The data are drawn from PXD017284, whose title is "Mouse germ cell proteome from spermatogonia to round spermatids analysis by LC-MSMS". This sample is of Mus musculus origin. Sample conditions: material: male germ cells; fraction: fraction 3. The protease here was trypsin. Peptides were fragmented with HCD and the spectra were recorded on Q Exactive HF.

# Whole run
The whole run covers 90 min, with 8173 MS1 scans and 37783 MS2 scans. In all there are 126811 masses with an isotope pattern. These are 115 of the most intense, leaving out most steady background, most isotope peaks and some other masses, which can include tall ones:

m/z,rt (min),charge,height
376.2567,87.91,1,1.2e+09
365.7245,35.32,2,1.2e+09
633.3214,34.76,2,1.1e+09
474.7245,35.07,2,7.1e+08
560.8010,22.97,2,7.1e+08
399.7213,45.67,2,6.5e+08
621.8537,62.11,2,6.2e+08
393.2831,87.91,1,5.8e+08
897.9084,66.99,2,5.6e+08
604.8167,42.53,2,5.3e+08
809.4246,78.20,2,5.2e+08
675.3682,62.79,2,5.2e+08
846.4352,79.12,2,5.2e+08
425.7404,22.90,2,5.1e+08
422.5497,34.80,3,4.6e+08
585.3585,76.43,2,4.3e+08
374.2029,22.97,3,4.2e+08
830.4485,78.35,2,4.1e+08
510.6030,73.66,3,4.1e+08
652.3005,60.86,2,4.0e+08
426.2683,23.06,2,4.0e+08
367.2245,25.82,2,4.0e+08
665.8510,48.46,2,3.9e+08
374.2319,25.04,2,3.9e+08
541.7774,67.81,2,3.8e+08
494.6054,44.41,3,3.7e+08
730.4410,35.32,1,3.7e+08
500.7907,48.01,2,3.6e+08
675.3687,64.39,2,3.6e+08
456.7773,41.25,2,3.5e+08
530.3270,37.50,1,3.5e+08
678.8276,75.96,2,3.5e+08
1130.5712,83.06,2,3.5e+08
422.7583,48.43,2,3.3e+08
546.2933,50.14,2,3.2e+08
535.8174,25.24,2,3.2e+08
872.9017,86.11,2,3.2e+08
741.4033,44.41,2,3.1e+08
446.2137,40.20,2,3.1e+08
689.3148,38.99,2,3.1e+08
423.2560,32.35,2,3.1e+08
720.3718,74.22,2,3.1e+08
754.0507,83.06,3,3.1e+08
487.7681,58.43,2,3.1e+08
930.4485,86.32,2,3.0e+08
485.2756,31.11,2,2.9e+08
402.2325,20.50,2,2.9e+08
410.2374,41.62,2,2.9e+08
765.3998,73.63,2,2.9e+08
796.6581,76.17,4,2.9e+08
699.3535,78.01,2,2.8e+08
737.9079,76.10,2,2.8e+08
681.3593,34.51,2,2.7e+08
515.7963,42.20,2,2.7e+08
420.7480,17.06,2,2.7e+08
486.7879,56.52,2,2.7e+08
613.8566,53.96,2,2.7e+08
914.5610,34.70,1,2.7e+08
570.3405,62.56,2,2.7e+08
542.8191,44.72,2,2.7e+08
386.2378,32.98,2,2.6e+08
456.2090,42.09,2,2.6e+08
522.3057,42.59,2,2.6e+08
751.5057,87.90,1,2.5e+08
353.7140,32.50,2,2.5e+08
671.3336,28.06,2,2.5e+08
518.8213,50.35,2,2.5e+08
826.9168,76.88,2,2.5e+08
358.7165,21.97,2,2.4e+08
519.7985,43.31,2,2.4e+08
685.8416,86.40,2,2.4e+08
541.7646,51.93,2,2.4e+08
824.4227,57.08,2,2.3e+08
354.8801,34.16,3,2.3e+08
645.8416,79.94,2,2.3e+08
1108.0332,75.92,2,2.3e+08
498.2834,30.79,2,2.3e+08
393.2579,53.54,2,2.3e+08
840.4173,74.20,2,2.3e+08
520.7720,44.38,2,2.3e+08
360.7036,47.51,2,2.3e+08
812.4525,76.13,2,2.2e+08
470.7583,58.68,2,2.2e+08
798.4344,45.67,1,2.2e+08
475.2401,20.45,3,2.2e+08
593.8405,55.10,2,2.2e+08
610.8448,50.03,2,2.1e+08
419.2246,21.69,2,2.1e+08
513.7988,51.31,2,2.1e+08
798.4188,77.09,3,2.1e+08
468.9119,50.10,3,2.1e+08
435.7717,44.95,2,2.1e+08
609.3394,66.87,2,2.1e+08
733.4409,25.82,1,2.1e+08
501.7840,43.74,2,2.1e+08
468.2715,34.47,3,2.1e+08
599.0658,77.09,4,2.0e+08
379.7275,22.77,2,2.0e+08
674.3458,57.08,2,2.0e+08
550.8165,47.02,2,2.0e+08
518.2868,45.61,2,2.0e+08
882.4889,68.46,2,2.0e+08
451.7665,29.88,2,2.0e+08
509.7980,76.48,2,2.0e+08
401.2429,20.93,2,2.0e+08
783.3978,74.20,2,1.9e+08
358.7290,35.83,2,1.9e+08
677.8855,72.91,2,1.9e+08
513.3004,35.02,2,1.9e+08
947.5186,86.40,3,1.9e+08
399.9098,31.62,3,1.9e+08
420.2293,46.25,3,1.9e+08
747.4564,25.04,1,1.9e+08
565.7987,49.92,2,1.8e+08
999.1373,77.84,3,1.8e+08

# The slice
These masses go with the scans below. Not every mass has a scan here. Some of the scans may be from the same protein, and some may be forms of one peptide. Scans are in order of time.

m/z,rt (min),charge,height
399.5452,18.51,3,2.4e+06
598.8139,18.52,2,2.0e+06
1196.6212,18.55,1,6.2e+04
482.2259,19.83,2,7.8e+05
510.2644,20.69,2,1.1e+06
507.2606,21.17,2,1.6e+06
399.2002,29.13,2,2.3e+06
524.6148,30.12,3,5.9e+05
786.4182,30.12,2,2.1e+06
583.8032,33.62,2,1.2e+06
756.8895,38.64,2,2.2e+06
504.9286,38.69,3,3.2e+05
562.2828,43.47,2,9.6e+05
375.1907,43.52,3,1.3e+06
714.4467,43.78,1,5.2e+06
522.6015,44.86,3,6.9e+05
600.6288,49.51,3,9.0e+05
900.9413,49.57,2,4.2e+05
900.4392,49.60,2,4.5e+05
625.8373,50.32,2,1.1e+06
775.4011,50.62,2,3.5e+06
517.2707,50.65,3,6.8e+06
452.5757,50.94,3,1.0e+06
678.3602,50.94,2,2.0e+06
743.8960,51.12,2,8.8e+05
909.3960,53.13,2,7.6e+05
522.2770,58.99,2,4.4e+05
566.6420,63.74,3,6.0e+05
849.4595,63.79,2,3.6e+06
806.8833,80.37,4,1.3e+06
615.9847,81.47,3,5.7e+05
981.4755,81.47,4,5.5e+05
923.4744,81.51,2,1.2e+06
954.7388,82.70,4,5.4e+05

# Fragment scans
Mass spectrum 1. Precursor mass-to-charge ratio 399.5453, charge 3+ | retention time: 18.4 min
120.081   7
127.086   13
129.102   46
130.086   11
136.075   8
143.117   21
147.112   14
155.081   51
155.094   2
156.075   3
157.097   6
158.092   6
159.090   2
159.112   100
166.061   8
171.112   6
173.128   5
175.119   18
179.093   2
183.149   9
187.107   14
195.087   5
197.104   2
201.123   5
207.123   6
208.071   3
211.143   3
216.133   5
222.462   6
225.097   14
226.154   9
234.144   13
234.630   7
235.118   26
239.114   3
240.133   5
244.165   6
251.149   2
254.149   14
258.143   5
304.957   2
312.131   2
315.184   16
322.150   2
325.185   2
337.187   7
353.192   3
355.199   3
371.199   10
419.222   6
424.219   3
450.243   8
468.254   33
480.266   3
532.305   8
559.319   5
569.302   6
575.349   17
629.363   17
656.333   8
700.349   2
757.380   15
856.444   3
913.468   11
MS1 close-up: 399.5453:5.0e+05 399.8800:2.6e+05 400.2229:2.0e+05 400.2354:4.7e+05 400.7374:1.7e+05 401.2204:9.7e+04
Fragment annotation: 159.112 a(2)+; 129.102 y(1)-H2O+; 468.254 y(4)+; 757.380 y(7)+; 254.149 int. VPG; 187.107 b(2)+; 147.112 y(1)+; 234.144 y(2)+; 913.468 y(9)+; 130.086 y(1)-NH3+; 371.199 y(3)+; 450.243 y(4)-H2O+; 656.333 y(6)+; 234.630 y(4)++; 569.302 y(5)+; 258.143 int. GVT; 240.133 int. GVT-H2O; 216.133 y(2)-H2O+; 856.444 y(8)+; 353.192 y(3)-H2O+; 355.199 int. PGVT; 322.150 int. PHS
Sequences that fit:
* SVPGVTSTPHSK (99%)
Source protein: PALM2-AKAP2 fusion protein (Pakap, O54931)

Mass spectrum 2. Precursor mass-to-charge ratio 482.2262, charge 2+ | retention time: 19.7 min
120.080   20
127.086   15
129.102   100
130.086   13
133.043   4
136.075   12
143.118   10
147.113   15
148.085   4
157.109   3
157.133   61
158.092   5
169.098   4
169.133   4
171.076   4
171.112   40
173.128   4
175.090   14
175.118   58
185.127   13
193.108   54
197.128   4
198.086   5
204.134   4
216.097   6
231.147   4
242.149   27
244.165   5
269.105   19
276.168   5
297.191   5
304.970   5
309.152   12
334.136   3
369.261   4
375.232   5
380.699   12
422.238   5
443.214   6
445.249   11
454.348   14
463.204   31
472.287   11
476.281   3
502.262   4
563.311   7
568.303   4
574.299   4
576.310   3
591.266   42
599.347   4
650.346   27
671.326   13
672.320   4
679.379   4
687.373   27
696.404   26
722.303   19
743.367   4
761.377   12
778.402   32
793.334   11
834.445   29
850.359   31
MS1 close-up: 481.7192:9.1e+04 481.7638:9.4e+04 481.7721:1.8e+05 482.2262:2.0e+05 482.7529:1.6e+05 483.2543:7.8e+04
Fragment annotation: 175.118 y(1)+; 591.266 y(5)+; 171.112 b(2)+; 850.359 y(8)+; 463.204 y(4)+; 242.149 b(3)+; 722.303 y(6)+; 793.334 y(7)+; 143.118 a(2)+; 158.092 y(1)-NH3+; 133.043 imm(C(cam)); 157.109 y(1)-H2O+
Sequences that fit:
* LGAMQGC(+57.02)AR (99%)
Source protein: Isoform 3 of SH2B adapter protein 1 (Sh2b1, Q91ZM2-3) (or a close relative)

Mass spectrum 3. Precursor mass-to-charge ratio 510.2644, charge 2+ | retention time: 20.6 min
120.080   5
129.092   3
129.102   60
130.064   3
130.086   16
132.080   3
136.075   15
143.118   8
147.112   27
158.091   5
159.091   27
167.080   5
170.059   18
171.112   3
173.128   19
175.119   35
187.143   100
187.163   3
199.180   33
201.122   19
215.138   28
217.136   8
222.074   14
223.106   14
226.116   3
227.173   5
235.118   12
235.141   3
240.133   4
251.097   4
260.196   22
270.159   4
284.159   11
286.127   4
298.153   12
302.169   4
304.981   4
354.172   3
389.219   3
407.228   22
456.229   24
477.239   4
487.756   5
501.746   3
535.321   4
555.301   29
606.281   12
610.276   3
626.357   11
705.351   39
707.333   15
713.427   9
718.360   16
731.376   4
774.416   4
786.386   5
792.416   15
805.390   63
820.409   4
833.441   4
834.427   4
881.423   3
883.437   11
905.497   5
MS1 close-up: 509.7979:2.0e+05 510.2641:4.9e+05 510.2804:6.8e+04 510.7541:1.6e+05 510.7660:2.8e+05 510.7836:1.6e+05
Fragment annotation: 187.143 a(2)+; 805.390 y(7)+; 175.119 y(1)+; 555.301 y(5)+; 215.138 b(2)+; 456.229 y(4)+; 718.360 y(6)+; 136.075 imm(Y); 284.159 b(3)-H2O+; 158.091 y(1)-NH3+; 302.169 b(3)+; 501.746 precursor-NH3++
Sequences that fit:
* TLSYVGSHR (99%)
Source protein: E1A-binding protein p400 (Ep400, Q8CHI8)

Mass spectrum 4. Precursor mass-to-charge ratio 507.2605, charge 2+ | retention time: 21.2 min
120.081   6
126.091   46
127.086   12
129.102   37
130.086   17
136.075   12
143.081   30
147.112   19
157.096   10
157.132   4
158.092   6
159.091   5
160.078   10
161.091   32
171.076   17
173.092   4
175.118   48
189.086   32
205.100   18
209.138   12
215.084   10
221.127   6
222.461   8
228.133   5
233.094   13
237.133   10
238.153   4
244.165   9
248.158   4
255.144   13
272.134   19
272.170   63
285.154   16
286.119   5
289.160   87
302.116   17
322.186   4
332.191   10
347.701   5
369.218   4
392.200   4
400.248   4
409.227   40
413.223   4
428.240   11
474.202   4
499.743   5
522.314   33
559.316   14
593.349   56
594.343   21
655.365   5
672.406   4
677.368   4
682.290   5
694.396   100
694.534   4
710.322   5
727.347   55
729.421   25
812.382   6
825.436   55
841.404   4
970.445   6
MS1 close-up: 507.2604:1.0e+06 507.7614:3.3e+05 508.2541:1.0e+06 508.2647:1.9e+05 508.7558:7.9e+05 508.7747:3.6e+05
Fragment annotation: 694.396 y(6)+; 272.170 y(2)+; 593.349 y(5)+; 825.436 y(7)+; 175.118 y(1)+; 409.227 y(3)+; 522.314 y(4)+; 189.086 b(2)+; 161.091 a(2)+; 205.100 int. TM-CO; 171.076 b(2)-H2O+; 302.116 b(3)-H2O+; 233.094 int. TM; 255.144 y(2)-NH3+; 215.084 int. TM-H2O; 158.092 y(1)-NH3+; 347.701 y(6)++; 413.223 y(7)++; 474.202 b(5)-H2O+; 392.200 y(3)-NH3+; 677.368 y(6)-NH3+; 173.092 int. TA; 322.186 int. ALH
Sequences that fit:
* STMTALHPR (99%)
Source protein: Epididymis-specific alpha-mannosidase (Man2b2, O54782)

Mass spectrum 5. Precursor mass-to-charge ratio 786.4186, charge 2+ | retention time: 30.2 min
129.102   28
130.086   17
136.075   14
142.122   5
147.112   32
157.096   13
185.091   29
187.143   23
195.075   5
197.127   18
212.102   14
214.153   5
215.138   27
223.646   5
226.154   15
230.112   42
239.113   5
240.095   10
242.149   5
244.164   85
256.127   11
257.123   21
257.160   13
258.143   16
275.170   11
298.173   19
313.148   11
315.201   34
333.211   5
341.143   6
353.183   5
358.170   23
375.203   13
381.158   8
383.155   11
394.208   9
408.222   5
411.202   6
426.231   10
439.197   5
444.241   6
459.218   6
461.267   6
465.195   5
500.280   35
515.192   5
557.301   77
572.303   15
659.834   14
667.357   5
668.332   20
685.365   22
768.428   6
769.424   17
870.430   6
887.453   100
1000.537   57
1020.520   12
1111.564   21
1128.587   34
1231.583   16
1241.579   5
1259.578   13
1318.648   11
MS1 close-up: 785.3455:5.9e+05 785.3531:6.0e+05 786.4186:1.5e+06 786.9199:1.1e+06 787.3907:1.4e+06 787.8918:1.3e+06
Fragment annotation: 887.453 y(8)+; 557.301 y(5)+; 1000.537 y(9)+; 230.112 int. TQ; 500.280 y(4)+; 1128.587 y(10)+; 147.112 y(1)+; 129.102 y(1)-H2O+; 215.138 b(2)+; 187.143 a(2)+; 358.170 int. TQQ; 685.365 y(6)+; 257.123 int. QQ; 1111.564 y(10)-NH3+; 668.332 y(6)-NH3+; 298.173 b(3)-H2O+; 197.127 b(2)-H2O+; 130.086 y(1)-NH3+; 258.143 y(2)-NH3+; 572.303 b(5)+; 212.102 int. TQ-H2O; 257.160 y(2)-H2O+; 275.170 y(2)+; 426.231 b(4)-H2O+; 870.430 y(8)-NH3+; 444.241 b(4)+; 768.428 b(7)-H2O+; 459.218 int. TTQQ; 214.153 int. QI-CO; 242.149 int. QI
Sequences that fit:
* LTTQQITTQGPQQK (99%)
Source protein: E1A-binding protein p400 (Ep400, Q8CHI8)

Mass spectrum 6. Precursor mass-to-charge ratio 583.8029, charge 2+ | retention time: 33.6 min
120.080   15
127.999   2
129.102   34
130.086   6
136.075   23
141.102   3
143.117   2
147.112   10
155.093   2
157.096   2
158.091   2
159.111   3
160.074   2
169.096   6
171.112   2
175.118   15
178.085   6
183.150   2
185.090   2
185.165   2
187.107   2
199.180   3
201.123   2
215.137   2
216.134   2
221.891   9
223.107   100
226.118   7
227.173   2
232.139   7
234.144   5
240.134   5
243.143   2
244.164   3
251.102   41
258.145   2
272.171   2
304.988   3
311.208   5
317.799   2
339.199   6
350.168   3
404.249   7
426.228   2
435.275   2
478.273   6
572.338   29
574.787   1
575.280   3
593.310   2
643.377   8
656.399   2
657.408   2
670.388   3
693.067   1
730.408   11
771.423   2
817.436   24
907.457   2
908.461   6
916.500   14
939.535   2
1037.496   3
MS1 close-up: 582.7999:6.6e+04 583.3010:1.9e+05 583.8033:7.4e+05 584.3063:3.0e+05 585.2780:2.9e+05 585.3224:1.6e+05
Fragment annotation: 223.107 a(2)+; 251.102 b(2)+; 129.102 y(1)-H2O+; 572.338 y(6)+; 817.436 y(9)+; 136.075 imm(Y); 916.500 y(10)+; 730.408 y(8)+; 147.112 y(1)+; 643.377 y(7)+; 404.249 y(4)+; 226.118 int. PAG; 130.086 y(1)-NH3+; 339.199 int. PAGL; 169.096 int. AP; 240.134 int. APA; 234.144 y(2)+; 350.168 b(3)+; 159.111 int. VS-CO; 141.102 int. AP-CO; 187.107 int. VS; 216.134 y(2)-H2O+; 201.123 int. LS; 258.145 int. GLS; 143.117 int. GL-CO; 171.112 int. GL
Sequences that fit:
* SYVSSAPAGLSK (99%)
Source protein: GRAM domain-containing protein 4 (Gramd4, Q8CB44)

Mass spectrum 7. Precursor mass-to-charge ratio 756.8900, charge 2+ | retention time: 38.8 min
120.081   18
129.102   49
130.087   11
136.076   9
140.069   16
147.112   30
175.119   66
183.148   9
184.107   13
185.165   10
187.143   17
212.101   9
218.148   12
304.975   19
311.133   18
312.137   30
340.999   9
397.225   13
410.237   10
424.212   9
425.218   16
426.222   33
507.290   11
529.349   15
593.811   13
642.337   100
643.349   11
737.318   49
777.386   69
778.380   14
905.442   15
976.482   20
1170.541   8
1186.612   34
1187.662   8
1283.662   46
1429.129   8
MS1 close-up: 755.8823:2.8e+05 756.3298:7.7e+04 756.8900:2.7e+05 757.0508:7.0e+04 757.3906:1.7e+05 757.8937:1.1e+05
Fragment annotation: 642.337 y(12)++; 777.386 y(7)+; 175.119 y(1)+; 1283.662 y(12)+; 1186.612 y(11)+; 976.482 y(9)+; 905.442 y(8)+; 593.811 y(11)++; 507.290 int. PPLAQ; 410.237 int. PLAQ; 212.101 b(2)-H2O+; 136.076 imm(Y); 424.212 b(4)+
Sequences that fit:
* QTPPLAQPSASPYR (99%)
Source protein: ATP-dependent RNA helicase DHX33 (Dhx33, Q80VY9)

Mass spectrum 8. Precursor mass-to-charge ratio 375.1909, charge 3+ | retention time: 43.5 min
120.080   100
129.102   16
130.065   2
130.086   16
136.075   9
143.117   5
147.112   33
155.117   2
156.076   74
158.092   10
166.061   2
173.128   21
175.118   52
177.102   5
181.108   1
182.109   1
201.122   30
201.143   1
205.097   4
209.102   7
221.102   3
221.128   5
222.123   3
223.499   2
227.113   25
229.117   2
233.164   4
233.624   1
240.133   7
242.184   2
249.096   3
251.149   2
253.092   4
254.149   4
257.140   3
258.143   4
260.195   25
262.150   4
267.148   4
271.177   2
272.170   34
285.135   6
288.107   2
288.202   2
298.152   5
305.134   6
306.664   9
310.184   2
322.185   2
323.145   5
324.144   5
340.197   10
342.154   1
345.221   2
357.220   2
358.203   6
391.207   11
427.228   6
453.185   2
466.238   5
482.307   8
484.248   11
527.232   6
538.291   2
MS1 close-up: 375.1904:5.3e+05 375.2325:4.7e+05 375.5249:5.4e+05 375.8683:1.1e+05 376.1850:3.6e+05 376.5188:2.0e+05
Fragment annotation: 120.080 imm(F); 156.076 y(1)+; 201.122 int. SL; 227.113 y(2)+; 173.128 int. SL-CO; 484.248 y(5)+; 340.197 y(3)+; 158.092 a(2)+; 240.133 int. LGS-H2O; 209.102 y(2)-H2O+; 527.232 b(5)+; 305.134 b(3)-H2O+; 285.135 int. HF; 427.228 y(4)+; 323.145 b(3)+; 177.102 int. FG-CO; 466.238 y(5)-H2O+; 205.097 int. FG; 258.143 int. LGS; 257.140 int. HF-CO; 453.185 b(4)-NH3+; 322.185 y(3)-H2O+; 233.624 y(5)-H2O++; 342.154 int. HFG
Sequences that fit:
* GQHFGLGSLAH (99%)
Source protein: Probable E3 ubiquitin-protein ligase DTX2 (Dtx2, Q8R3P2)

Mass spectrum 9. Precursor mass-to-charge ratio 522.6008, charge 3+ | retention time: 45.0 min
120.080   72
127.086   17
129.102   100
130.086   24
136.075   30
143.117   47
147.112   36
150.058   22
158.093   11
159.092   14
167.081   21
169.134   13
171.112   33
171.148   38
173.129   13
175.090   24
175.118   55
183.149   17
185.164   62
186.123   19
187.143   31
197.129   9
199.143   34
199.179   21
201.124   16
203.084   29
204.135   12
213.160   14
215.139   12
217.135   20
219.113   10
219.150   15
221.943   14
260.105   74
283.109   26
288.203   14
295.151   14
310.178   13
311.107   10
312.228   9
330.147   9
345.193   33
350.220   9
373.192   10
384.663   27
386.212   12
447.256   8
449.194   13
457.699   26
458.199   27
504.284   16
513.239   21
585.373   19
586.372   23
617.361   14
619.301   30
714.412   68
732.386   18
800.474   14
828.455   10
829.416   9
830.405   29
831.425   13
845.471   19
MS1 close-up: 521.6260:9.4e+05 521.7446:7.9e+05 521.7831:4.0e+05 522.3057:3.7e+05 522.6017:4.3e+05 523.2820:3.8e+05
Fragment annotation: 714.412 y(6)+; 175.118 y(1)+; 136.075 imm(Y); 283.109 a(2)+; 504.284 y(4)+; 288.203 y(2)+; 617.361 y(5)+; 449.194 b(4)-H2O+; 158.093 y(1)-NH3+; 311.107 b(2)+
Sequences that fit:
* M(+15.99)YGVAEGKPLSELR (90%)
Source protein: Fructose-2,6-bisphosphatase TIGAR (Tigar, Q8BZA9)

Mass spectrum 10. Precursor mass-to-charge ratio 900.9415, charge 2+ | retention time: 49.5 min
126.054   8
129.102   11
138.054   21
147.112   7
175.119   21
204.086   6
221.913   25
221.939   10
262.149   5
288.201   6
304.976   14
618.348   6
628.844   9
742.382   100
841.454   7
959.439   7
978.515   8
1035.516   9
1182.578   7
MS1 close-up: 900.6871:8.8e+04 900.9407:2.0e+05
Fragment annotation: 742.382 y(7)+; 175.119 y(1)+; 1035.516 y(10)+; 978.515 y(9)+; 841.454 y(8)+; 1182.578 y(11)+; 959.439 b(9)+
Sequences that fit:
* VQGADFFGHVPPSASQR with an M+1 precursor (90%)
Source protein: Lysine-specific histone demethylase 1B (Kdm1b, Q8CIG3)

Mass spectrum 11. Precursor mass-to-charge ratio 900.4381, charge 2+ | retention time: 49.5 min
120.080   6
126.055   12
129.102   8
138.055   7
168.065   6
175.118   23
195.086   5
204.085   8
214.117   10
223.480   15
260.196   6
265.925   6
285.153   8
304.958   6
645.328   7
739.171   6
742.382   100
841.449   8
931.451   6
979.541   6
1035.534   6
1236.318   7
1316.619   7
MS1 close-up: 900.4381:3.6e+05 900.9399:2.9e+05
Fragment annotation: 742.382 y(7)+; 175.118 y(1)+; 841.449 y(8)+; 285.153 b(3)+; 645.328 y(6)+; 1035.534 y(10)+; 120.080 imm(F); 195.086 int. GH
Sequences that fit:
* VQGADFFGHVPPSASQR (90%)
Source protein: Lysine-specific histone demethylase 1B (Kdm1b, Q8CIG3)

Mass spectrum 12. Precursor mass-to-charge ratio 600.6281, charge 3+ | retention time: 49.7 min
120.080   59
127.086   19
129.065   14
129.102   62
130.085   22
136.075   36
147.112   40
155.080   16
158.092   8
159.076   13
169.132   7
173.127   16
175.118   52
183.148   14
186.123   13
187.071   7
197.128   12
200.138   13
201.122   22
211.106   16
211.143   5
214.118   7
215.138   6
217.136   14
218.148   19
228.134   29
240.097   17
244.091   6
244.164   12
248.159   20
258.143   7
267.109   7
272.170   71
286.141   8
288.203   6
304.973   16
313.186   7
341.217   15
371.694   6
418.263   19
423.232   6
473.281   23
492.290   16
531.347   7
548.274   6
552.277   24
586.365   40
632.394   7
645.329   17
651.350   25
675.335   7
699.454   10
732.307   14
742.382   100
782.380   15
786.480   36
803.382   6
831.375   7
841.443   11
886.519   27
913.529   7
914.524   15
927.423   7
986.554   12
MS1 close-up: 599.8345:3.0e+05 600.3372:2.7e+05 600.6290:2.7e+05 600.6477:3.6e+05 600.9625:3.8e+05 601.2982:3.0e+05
Same neutral mass as scan 11, at another charge and at about the same time. Shared peaks include scan 11's y(1)+, y(6)+, y(7)+ and y(8)+.
Fragment annotation: 742.382 y(7)+; 120.080 imm(F); 175.118 y(1)+; 228.134 b(2)+; 645.329 y(6)+; 211.106 b(2)-NH3+; 200.138 a(2)+; 841.443 y(8)+; 158.092 y(1)-NH3+; 371.694 y(7)++; 244.091 int. GAD; 548.274 y(5)+
Sequences that fit:
* VQGADFFGHVPPSASQR (90%)
Source protein: Lysine-specific histone demethylase 1B (Kdm1b, Q8CIG3)
Looks chimeric with: TAIHEVMEQQTISIAK, charge 3, m/z 600.31; its peaks: 147.112 y(1)+; 218.148 y(2)+; 418.263 y(4)+; 423.232 b(4)+; 531.347 y(5)+; 552.277 b(5)+; 632.394 y(6)+; 782.380 b(7)+

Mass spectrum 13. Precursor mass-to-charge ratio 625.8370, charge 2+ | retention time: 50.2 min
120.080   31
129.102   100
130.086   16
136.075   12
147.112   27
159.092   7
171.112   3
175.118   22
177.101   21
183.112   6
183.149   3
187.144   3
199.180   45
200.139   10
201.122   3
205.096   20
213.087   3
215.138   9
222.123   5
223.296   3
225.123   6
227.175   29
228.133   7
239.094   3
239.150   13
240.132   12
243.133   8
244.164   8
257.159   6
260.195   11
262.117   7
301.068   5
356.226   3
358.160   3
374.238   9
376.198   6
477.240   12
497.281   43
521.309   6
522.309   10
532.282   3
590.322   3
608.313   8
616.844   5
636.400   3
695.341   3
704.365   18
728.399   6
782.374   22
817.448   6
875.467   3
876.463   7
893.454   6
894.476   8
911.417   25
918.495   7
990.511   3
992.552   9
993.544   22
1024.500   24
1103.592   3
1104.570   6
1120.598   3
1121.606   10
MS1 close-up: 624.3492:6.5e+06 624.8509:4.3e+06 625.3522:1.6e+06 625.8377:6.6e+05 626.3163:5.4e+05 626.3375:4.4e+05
Fragment annotation: 199.180 a(2)+; 227.175 b(2)+; 911.417 y(7)+; 1024.500 y(8)+; 782.374 y(6)+; 175.118 y(1)+; 136.075 imm(Y); 695.341 y(5)+; 532.282 y(4)+
Sequences that fit:
* LLLESYTQQR (99%)
Source protein: Coiled-coil domain-containing protein 112 (Ccdc112, A0AUP1)
Looks chimeric with: GFETINITSNR, charge 2, m/z 626.32; its peaks: 205.096 b(2)+; 477.240 y(4)+; 590.322 y(5)+; 704.365 y(6)+; 817.448 y(7)+; 918.495 y(8)+

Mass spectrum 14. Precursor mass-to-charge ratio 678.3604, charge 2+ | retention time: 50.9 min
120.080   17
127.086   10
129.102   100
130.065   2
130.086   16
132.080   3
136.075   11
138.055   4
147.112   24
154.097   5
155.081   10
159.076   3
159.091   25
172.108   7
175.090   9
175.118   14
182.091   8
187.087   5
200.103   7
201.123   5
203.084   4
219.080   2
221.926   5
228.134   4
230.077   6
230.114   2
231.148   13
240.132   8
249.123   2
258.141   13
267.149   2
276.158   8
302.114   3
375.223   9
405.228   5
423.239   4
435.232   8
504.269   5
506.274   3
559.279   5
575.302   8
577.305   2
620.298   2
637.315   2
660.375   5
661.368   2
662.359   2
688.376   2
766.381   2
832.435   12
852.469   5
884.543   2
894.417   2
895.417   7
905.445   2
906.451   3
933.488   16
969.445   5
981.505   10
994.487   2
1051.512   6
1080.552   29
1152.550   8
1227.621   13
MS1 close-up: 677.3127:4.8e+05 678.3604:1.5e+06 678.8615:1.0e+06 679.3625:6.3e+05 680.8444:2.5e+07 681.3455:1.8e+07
Fragment annotation: 129.102 y(1)-H2O+; 147.112 y(1)+; 120.080 imm(F); 933.488 y(9)+; 130.086 y(1)-NH3+; 258.141 y(2)-H2O+; 1227.621 y(11)+; 832.435 y(8)+; 981.505 b(9)+; 375.223 y(3)+; 276.158 y(2)+; 575.302 y(5)+; 504.269 y(4)+; 405.228 b(3)-H2O+; 852.469 b(8)+; 423.239 b(3)+; 506.274 b(4)-H2O+; 688.376 y(6)+
Sequences that fit:
* KFFTGSLAEVEK (99%)
Source protein: E3 ubiquitin-protein ligase TRIM32 (Trim32, Q8CH72)

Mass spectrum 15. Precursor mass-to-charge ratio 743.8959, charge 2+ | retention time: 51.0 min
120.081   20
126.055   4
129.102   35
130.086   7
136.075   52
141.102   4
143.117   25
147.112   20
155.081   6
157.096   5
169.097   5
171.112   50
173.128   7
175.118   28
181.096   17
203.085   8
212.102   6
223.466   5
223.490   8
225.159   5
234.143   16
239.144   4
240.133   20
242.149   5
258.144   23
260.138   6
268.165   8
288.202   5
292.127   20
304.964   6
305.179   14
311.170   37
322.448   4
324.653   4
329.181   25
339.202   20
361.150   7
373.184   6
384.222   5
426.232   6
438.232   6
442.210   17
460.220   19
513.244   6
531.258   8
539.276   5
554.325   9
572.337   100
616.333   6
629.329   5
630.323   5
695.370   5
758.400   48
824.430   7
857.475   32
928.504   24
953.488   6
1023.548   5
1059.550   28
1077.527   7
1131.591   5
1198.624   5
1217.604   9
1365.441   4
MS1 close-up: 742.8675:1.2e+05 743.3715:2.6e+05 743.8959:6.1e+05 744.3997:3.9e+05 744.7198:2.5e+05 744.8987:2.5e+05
Fragment annotation: 572.337 y(6)+; 171.112 b(2)+; 758.400 y(8)+; 129.102 y(1)-H2O+; 857.475 y(9)+; 1059.550 y(11)+; 143.117 a(2)+; 329.181 int. AVSA; 928.504 y(10)+; 258.144 int. AVS; 240.133 int. AVS-H2O; 339.202 b(4)-H2O+; 147.112 y(1)+; 234.143 y(2)+; 305.179 y(3)+; 1217.604 y(13)+; 554.325 y(6)-H2O+; 268.165 int. PGL; 203.085 int. AM; 361.150 int. SAMA; 130.086 y(1)-NH3+; 155.081 int. PG; 426.232 int. PGLAS; 157.096 int. VG; 630.323 b(7)+; 242.149 int. GLA
Sequences that fit:
* VAVSAMAVGEPGLASK (99%)
Source protein: E1A-binding protein p400 (Ep400, Q8CHI8)

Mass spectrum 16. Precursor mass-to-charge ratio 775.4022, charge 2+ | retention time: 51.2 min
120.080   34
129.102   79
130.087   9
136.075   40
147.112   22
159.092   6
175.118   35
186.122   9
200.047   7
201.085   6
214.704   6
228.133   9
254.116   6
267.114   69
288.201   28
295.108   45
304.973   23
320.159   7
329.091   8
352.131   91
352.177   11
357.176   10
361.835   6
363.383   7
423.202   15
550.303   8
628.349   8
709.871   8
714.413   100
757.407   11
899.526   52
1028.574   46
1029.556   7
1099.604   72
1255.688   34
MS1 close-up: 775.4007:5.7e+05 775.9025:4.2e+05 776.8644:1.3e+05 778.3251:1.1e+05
Against scan 9, this peptide measures about 15.99 Da lighter. Shared peaks include that scan's y(1)+, y(2)+ and y(6)+. Moved by the same mass: that scan's b(2)+ to 295.108.
Fragment annotation: 714.413 y(6)+; 352.131 b(3)+; 1099.604 y(10)+; 267.114 a(2)+; 899.526 y(8)+; 1028.574 y(9)+; 295.108 b(2)+; 136.075 imm(Y); 175.118 y(1)+; 1255.688 y(12)+; 288.201 y(2)+; 357.176 int. GVAE; 228.133 int. GVA; 186.122 int. GK; 628.349 y(12)++; 550.303 y(10)++; 320.159 int. YGV; 201.085 int. AE
Sequences that fit:
* MYGVAEGKPLSELR (99%)
Source protein: Fructose-2,6-bisphosphatase TIGAR (Tigar, Q8BZA9)

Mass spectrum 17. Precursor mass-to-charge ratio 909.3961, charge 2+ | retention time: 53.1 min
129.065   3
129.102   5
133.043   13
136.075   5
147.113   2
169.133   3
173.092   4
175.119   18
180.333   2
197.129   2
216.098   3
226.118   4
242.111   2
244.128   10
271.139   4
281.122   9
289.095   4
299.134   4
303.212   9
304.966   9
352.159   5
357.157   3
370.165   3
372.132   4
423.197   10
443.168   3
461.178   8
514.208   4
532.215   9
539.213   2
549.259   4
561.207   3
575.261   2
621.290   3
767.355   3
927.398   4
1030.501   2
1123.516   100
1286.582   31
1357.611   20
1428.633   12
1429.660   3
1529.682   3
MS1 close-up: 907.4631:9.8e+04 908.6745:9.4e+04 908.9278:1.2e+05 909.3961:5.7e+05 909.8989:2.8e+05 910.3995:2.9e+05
Fragment annotation: 1123.516 y(10)+; 1286.582 y(11)+; 1357.611 y(12)+; 175.119 y(1)+; 133.043 imm(C(cam)); 1428.633 y(13)+; 244.128 int. TAA; 532.215 b(6)+; 461.178 b(5)+; 136.075 imm(Y); 226.118 int. TAA-H2O; 289.095 b(3)+; 514.208 b(6)-H2O+; 372.132 b(4)-H2O+; 927.398 y(8)+; 173.092 int. TA; 549.259 y(5)+; 357.157 int. PVC(+57.02); 767.355 y(7)+; 443.168 b(5)-H2O+; 169.133 int. PV-CO; 129.065 b(2)+; 1529.682 y(14)+; 197.129 int. PV; 575.261 int. PVC(+57.02)FA
Sequences that fit:
* AGC(+57.02)TAAYPVC(+57.02)FASASER (99%)
Source protein: Lysine-specific histone demethylase 1B (Kdm1b, Q8CIG3)

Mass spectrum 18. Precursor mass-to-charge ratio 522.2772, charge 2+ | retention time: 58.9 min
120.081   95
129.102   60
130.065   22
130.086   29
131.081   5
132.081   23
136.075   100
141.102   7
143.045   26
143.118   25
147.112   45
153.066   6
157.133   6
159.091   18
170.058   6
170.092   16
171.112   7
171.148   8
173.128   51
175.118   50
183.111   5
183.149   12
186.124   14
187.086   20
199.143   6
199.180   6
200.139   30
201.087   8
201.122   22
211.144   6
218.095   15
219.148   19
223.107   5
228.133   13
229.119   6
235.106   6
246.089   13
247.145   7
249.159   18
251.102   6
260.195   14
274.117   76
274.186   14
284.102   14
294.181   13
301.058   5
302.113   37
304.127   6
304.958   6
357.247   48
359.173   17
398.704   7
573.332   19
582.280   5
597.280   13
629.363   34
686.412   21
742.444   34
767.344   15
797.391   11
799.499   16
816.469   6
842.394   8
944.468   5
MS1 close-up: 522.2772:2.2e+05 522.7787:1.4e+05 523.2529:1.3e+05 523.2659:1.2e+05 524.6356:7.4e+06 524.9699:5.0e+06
Fragment annotation: 274.117 a(2)+; 129.102 y(1)-H2O+; 357.247 y(3)+; 147.112 y(1)+; 302.113 b(2)+; 629.363 y(6)+; 742.444 y(7)+; 130.086 y(1)-NH3+; 159.091 imm(W); 260.195 y(2)+; 284.102 b(2)-H2O+
Sequences that fit:
* DWLSGQPLK (99%)
Source protein: Ankyrin repeat domain-containing protein 11 (Ankrd11, E9Q4F7)

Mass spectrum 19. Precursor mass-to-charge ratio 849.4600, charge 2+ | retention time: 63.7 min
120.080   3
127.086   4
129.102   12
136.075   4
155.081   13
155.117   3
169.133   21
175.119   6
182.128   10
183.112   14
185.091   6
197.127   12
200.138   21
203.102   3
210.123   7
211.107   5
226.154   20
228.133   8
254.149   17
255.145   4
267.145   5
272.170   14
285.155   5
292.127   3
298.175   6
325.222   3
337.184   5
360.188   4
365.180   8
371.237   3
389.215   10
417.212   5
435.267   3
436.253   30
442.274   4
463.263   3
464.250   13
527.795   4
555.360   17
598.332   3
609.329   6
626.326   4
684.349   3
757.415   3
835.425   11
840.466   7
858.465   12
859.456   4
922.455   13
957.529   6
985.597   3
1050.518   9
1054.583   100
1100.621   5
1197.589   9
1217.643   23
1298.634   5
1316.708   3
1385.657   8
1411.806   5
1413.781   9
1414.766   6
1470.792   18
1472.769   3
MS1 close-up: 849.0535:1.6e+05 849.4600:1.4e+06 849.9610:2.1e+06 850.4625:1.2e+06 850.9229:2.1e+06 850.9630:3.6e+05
Fragment annotation: 1054.583 y(10)+; 1217.643 y(11)+; 169.133 int. PV-CO; 200.138 a(2)+; 1470.792 y(14)+; 254.149 int. VGP; 555.360 y(5)+; 272.170 y(2)+; 155.081 int. GP; 464.250 b(5)-NH3+; 197.127 int. PV; 858.465 y(8)+; 1413.781 y(13)+; 228.133 b(2)+; 365.180 b(4)-NH3+; 210.123 b(2)-H2O+; 840.466 b(8)+; 957.529 y(9)+; 175.119 y(1)+; 298.175 int. PVT; 609.329 y(11)++; 211.107 b(2)-NH3+; 285.155 b(3)+; 267.145 b(3)-H2O+; 417.212 int. GPVY; 442.274 y(4)+; 255.145 y(2)-NH3+; 136.075 imm(Y); 127.086 int. GP-CO; 360.188 int. PVY; 527.795 y(10)++; 626.326 b(6)-H2O+; 757.415 y(7)+; 463.263 b(5)-H2O+; 371.237 y(3)+; 1316.708 y(12)+
Sequences that fit:
* QVGPVYPVTSDIAVPR (99%)
Source protein: Probable E3 ubiquitin-protein ligase DTX2 (Dtx2, Q8R3P2)

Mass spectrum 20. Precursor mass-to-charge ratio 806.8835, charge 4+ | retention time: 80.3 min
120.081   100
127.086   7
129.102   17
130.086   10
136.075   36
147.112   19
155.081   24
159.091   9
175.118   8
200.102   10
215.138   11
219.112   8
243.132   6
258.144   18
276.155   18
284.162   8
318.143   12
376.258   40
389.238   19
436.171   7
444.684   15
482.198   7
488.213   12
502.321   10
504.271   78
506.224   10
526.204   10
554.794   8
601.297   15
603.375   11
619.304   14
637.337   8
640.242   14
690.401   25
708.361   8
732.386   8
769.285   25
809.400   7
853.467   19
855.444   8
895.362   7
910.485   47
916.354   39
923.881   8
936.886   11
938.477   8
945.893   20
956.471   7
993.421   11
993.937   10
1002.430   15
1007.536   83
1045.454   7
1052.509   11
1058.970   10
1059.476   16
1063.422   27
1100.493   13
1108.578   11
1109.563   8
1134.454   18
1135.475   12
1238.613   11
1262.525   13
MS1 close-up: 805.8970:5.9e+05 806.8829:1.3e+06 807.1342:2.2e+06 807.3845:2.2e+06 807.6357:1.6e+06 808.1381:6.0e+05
Fragment annotation: 120.081 imm(F); 1007.536 y(9)+; 504.271 y(9)++; 910.485 y(8)+; 916.354 b(7)+; 136.075 imm(Y); 1063.422 b(8)+; 769.285 b(6)+; 690.401 y(6)+; 155.081 int. PG; 945.893 b(16)++; 853.467 y(7)+; 147.112 y(1)+; 389.238 y(3)+; 1134.454 b(9)+; 258.144 y(2)-H2O+; 276.155 y(2)+; 129.102 y(1)-H2O+; 1059.476 b(18)++ iso1; 1002.430 b(17)++; 619.304 int. PGYSTI; 640.242 b(5)+; 1100.493 b(19)-H2O++; 1262.525 b(10)+; 318.143 int. PGY; 993.421 b(17)-H2O++; 936.886 b(16)-H2O++; 215.138 int. TL; 1108.578 y(10)+; 603.375 y(5)+; 130.086 y(1)-NH3+; 1058.970 b(18)++; 526.204 b(4)+; 200.102 int. AQ; 506.224 int. PGYST; 502.321 y(4)+; 159.091 imm(W); 554.794 y(10)++; 219.112 int. FA; 127.086 int. PG-CO; 895.362 b(15)++; 243.132 int. IE
Sequences that fit:
* SWDHNEFFAQFAGDHTLLTPGYSTIIEK (99%)
Source protein: Lysine-specific histone demethylase 1B (Kdm1b, Q8CIG3)

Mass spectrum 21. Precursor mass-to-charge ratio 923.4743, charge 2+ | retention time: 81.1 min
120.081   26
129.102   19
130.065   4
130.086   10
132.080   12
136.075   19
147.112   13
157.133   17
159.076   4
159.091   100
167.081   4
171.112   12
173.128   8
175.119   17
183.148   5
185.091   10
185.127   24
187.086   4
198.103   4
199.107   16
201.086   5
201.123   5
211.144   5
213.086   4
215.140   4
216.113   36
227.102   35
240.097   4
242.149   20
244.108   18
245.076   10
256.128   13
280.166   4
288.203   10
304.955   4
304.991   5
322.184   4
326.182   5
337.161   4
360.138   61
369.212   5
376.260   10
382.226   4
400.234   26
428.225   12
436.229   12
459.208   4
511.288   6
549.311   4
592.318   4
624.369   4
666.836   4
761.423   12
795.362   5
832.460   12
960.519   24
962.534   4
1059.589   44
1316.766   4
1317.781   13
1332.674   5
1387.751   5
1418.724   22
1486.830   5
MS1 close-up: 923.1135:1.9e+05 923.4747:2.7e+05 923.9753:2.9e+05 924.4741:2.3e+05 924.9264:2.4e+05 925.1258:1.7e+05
Fragment annotation: 159.091 imm(W); 360.138 y(3)+; 400.234 a(4)+; 185.127 b(2)+; 1418.724 y(14)+; 242.149 b(3)+; 157.133 a(2)+; 436.229 int. HAQV; 428.225 b(4)+; 245.076 y(2)-H2O+; 511.288 int. PSLAAA; 1387.751 b(14)+; 369.212 int. PSLA; 1486.830 b(15)+; 795.362 y(7)+; 459.208 y(4)+; 337.161 int. HAQ
Sequences that fit:
* ALGWPSLAAAIHAQVPED (90%)
Source protein: Ribonuclease H2 subunit C (Rnaseh2c, Q9CQ18)

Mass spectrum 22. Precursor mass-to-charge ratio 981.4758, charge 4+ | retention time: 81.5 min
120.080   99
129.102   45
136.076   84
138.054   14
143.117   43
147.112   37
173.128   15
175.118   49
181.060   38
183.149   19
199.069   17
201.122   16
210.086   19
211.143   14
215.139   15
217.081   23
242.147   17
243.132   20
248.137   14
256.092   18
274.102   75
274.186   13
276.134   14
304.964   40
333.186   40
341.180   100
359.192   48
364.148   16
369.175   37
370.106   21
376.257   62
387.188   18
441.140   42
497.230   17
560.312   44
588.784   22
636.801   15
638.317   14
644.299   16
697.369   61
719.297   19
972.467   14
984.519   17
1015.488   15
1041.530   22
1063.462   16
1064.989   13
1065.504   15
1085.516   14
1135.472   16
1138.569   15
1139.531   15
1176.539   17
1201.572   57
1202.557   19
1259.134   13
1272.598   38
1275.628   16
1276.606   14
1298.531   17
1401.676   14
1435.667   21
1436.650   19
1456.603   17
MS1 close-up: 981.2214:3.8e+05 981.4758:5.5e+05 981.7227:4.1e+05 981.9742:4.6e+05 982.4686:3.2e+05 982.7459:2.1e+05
Fragment annotation: 120.080 imm(F); 136.076 imm(Y); 274.102 b(3)+; 697.369 y(6)+; 1201.572 y(11)+; 175.118 y(1)+; 359.192 a(4)+; 560.312 y(5)+; 333.186 y(3)+; 1272.598 y(12)+; 369.175 b(4)-H2O+; 217.081 b(2)+; 1041.530 y(10)+; 1435.667 y(13)+; 243.132 int. EL; 1202.557 y(21)++; 387.188 b(4)+; 256.092 b(3)-H2O+; 242.147 int. IQ; 199.069 b(2)-H2O+; 497.230 b(5)-H2O+; 984.519 y(9)+; 364.148 int. FSE; 201.122 int. LS; 644.299 b(6)-H2O+; 215.139 int. EL-CO; 173.128 int. LS-CO; 636.801 y(12)++; 276.134 int. QF; 248.137 int. QF-CO; 1259.134 y(22)++
Sequences that fit:
* ESGIQFSELEGQVLQFHLSNLEYAC(+57.02)GSSLHQVSAR with an M+2 precursor (80%)
* ESGIQFSELEGQVLQFHLSN(+0.98)LEYAC(+57.02)GSSLHQVSAR with an M+1 precursor (5%)
Either deamidation, or the instrument picked a heavier isotope.
Source protein: Lysine-specific histone demethylase 1B (Kdm1b, Q8CIG3)

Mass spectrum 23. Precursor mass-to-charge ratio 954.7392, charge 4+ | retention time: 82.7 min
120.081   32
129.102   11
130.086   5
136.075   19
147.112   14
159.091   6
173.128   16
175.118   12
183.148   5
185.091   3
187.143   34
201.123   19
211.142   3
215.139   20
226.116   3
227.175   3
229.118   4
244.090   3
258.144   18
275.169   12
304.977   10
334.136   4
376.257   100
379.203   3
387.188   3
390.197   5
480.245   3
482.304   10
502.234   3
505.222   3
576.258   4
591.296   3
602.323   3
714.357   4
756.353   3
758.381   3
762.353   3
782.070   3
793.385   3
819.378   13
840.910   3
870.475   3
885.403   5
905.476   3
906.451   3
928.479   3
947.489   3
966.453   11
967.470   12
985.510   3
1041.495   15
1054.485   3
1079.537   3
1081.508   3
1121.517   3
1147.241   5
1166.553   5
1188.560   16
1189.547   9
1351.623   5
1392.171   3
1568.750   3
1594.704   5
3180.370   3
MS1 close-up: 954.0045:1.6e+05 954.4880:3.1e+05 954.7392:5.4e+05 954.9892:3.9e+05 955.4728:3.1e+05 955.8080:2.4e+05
Fragment annotation: none made
Sequences that fit: not identified

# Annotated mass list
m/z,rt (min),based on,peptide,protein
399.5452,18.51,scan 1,SVPGVTSTPHSK,Pakap
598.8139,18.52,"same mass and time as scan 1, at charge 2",SVPGVTSTPHSK,Pakap
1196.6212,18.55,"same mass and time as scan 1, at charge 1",SVPGVTSTPHSK,Pakap
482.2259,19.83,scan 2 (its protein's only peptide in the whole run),LGAMQGC(+57.02)AR,Sh2b1 (or a close relative) (rests on one peptide)
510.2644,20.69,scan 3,TLSYVGSHR,Ep400
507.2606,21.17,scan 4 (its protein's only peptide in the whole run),STMTALHPR,Man2b2 (rests on one peptide)
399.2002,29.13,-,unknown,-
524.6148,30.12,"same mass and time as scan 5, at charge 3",LTTQQITTQGPQQK,Ep400
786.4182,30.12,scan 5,LTTQQITTQGPQQK,Ep400
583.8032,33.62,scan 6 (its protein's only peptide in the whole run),SYVSSAPAGLSK,Gramd4 (rests on one peptide)
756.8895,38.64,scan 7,QTPPLAQPSASPYR,Dhx33
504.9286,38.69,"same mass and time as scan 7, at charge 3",QTPPLAQPSASPYR,Dhx33
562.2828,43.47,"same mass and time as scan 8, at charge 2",GQHFGLGSLAH,Dtx2
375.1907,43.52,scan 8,GQHFGLGSLAH,Dtx2
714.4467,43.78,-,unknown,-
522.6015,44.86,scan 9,M(+15.99)YGVAEGKPLSELR,Tigar
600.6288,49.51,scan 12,VQGADFFGHVPPSASQR,Kdm1b
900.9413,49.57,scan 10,VQGADFFGHVPPSASQR with an M+1 precursor,Kdm1b
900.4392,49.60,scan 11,VQGADFFGHVPPSASQR,Kdm1b
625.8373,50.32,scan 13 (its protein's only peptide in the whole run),LLLESYTQQR,Ccdc112 (rests on one peptide)
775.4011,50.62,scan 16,MYGVAEGKPLSELR,Tigar
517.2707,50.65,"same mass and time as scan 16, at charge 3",MYGVAEGKPLSELR,Tigar
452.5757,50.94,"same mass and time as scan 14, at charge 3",KFFTGSLAEVEK,Trim32
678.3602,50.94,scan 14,KFFTGSLAEVEK,Trim32
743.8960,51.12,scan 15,VAVSAMAVGEPGLASK,Ep400
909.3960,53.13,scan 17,AGC(+57.02)TAAYPVC(+57.02)FASASER,Kdm1b
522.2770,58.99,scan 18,DWLSGQPLK,Ankrd11
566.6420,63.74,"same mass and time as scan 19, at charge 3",QVGPVYPVTSDIAVPR,Dtx2
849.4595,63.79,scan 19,QVGPVYPVTSDIAVPR,Dtx2
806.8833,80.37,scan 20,SWDHNEFFAQFAGDHTLLTPGYSTIIEK,Kdm1b
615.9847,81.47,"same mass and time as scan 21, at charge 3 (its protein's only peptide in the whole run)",ALGWPSLAAAIHAQVPED,Rnaseh2c (rests on one peptide)
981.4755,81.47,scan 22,ESGIQFSELEGQVLQFHLSNLEYAC(+57.02)GSSLHQVSAR with an M+2 precursor (uncertain),Kdm1b
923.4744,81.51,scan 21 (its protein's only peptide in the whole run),ALGWPSLAAAIHAQVPED,Rnaseh2c (rests on one peptide)
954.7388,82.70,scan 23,unknown,-

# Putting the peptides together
- Scans 3, 5 and 15: 3 peptides of E1A-binding protein p400 (Ep400, Q8CHI8). These scans cover residues 1167-1175, 1632-1647 and 2908-2921 of its 3072 residues.
- Scans 8 and 19: 2 peptides of Probable E3 ubiquitin-protein ligase DTX2 (Dtx2, Q8R3P2). These scans cover residues 51-61 and 175-190 of its 619 residues.
- Scans 10, 11, 12, 17, 20 and 22: 4 peptides of Lysine-specific histone demethylase 1B (Kdm1b, Q8CIG3). These scans cover residues 56-72, 529-591 and 681-697 of its 826 residues.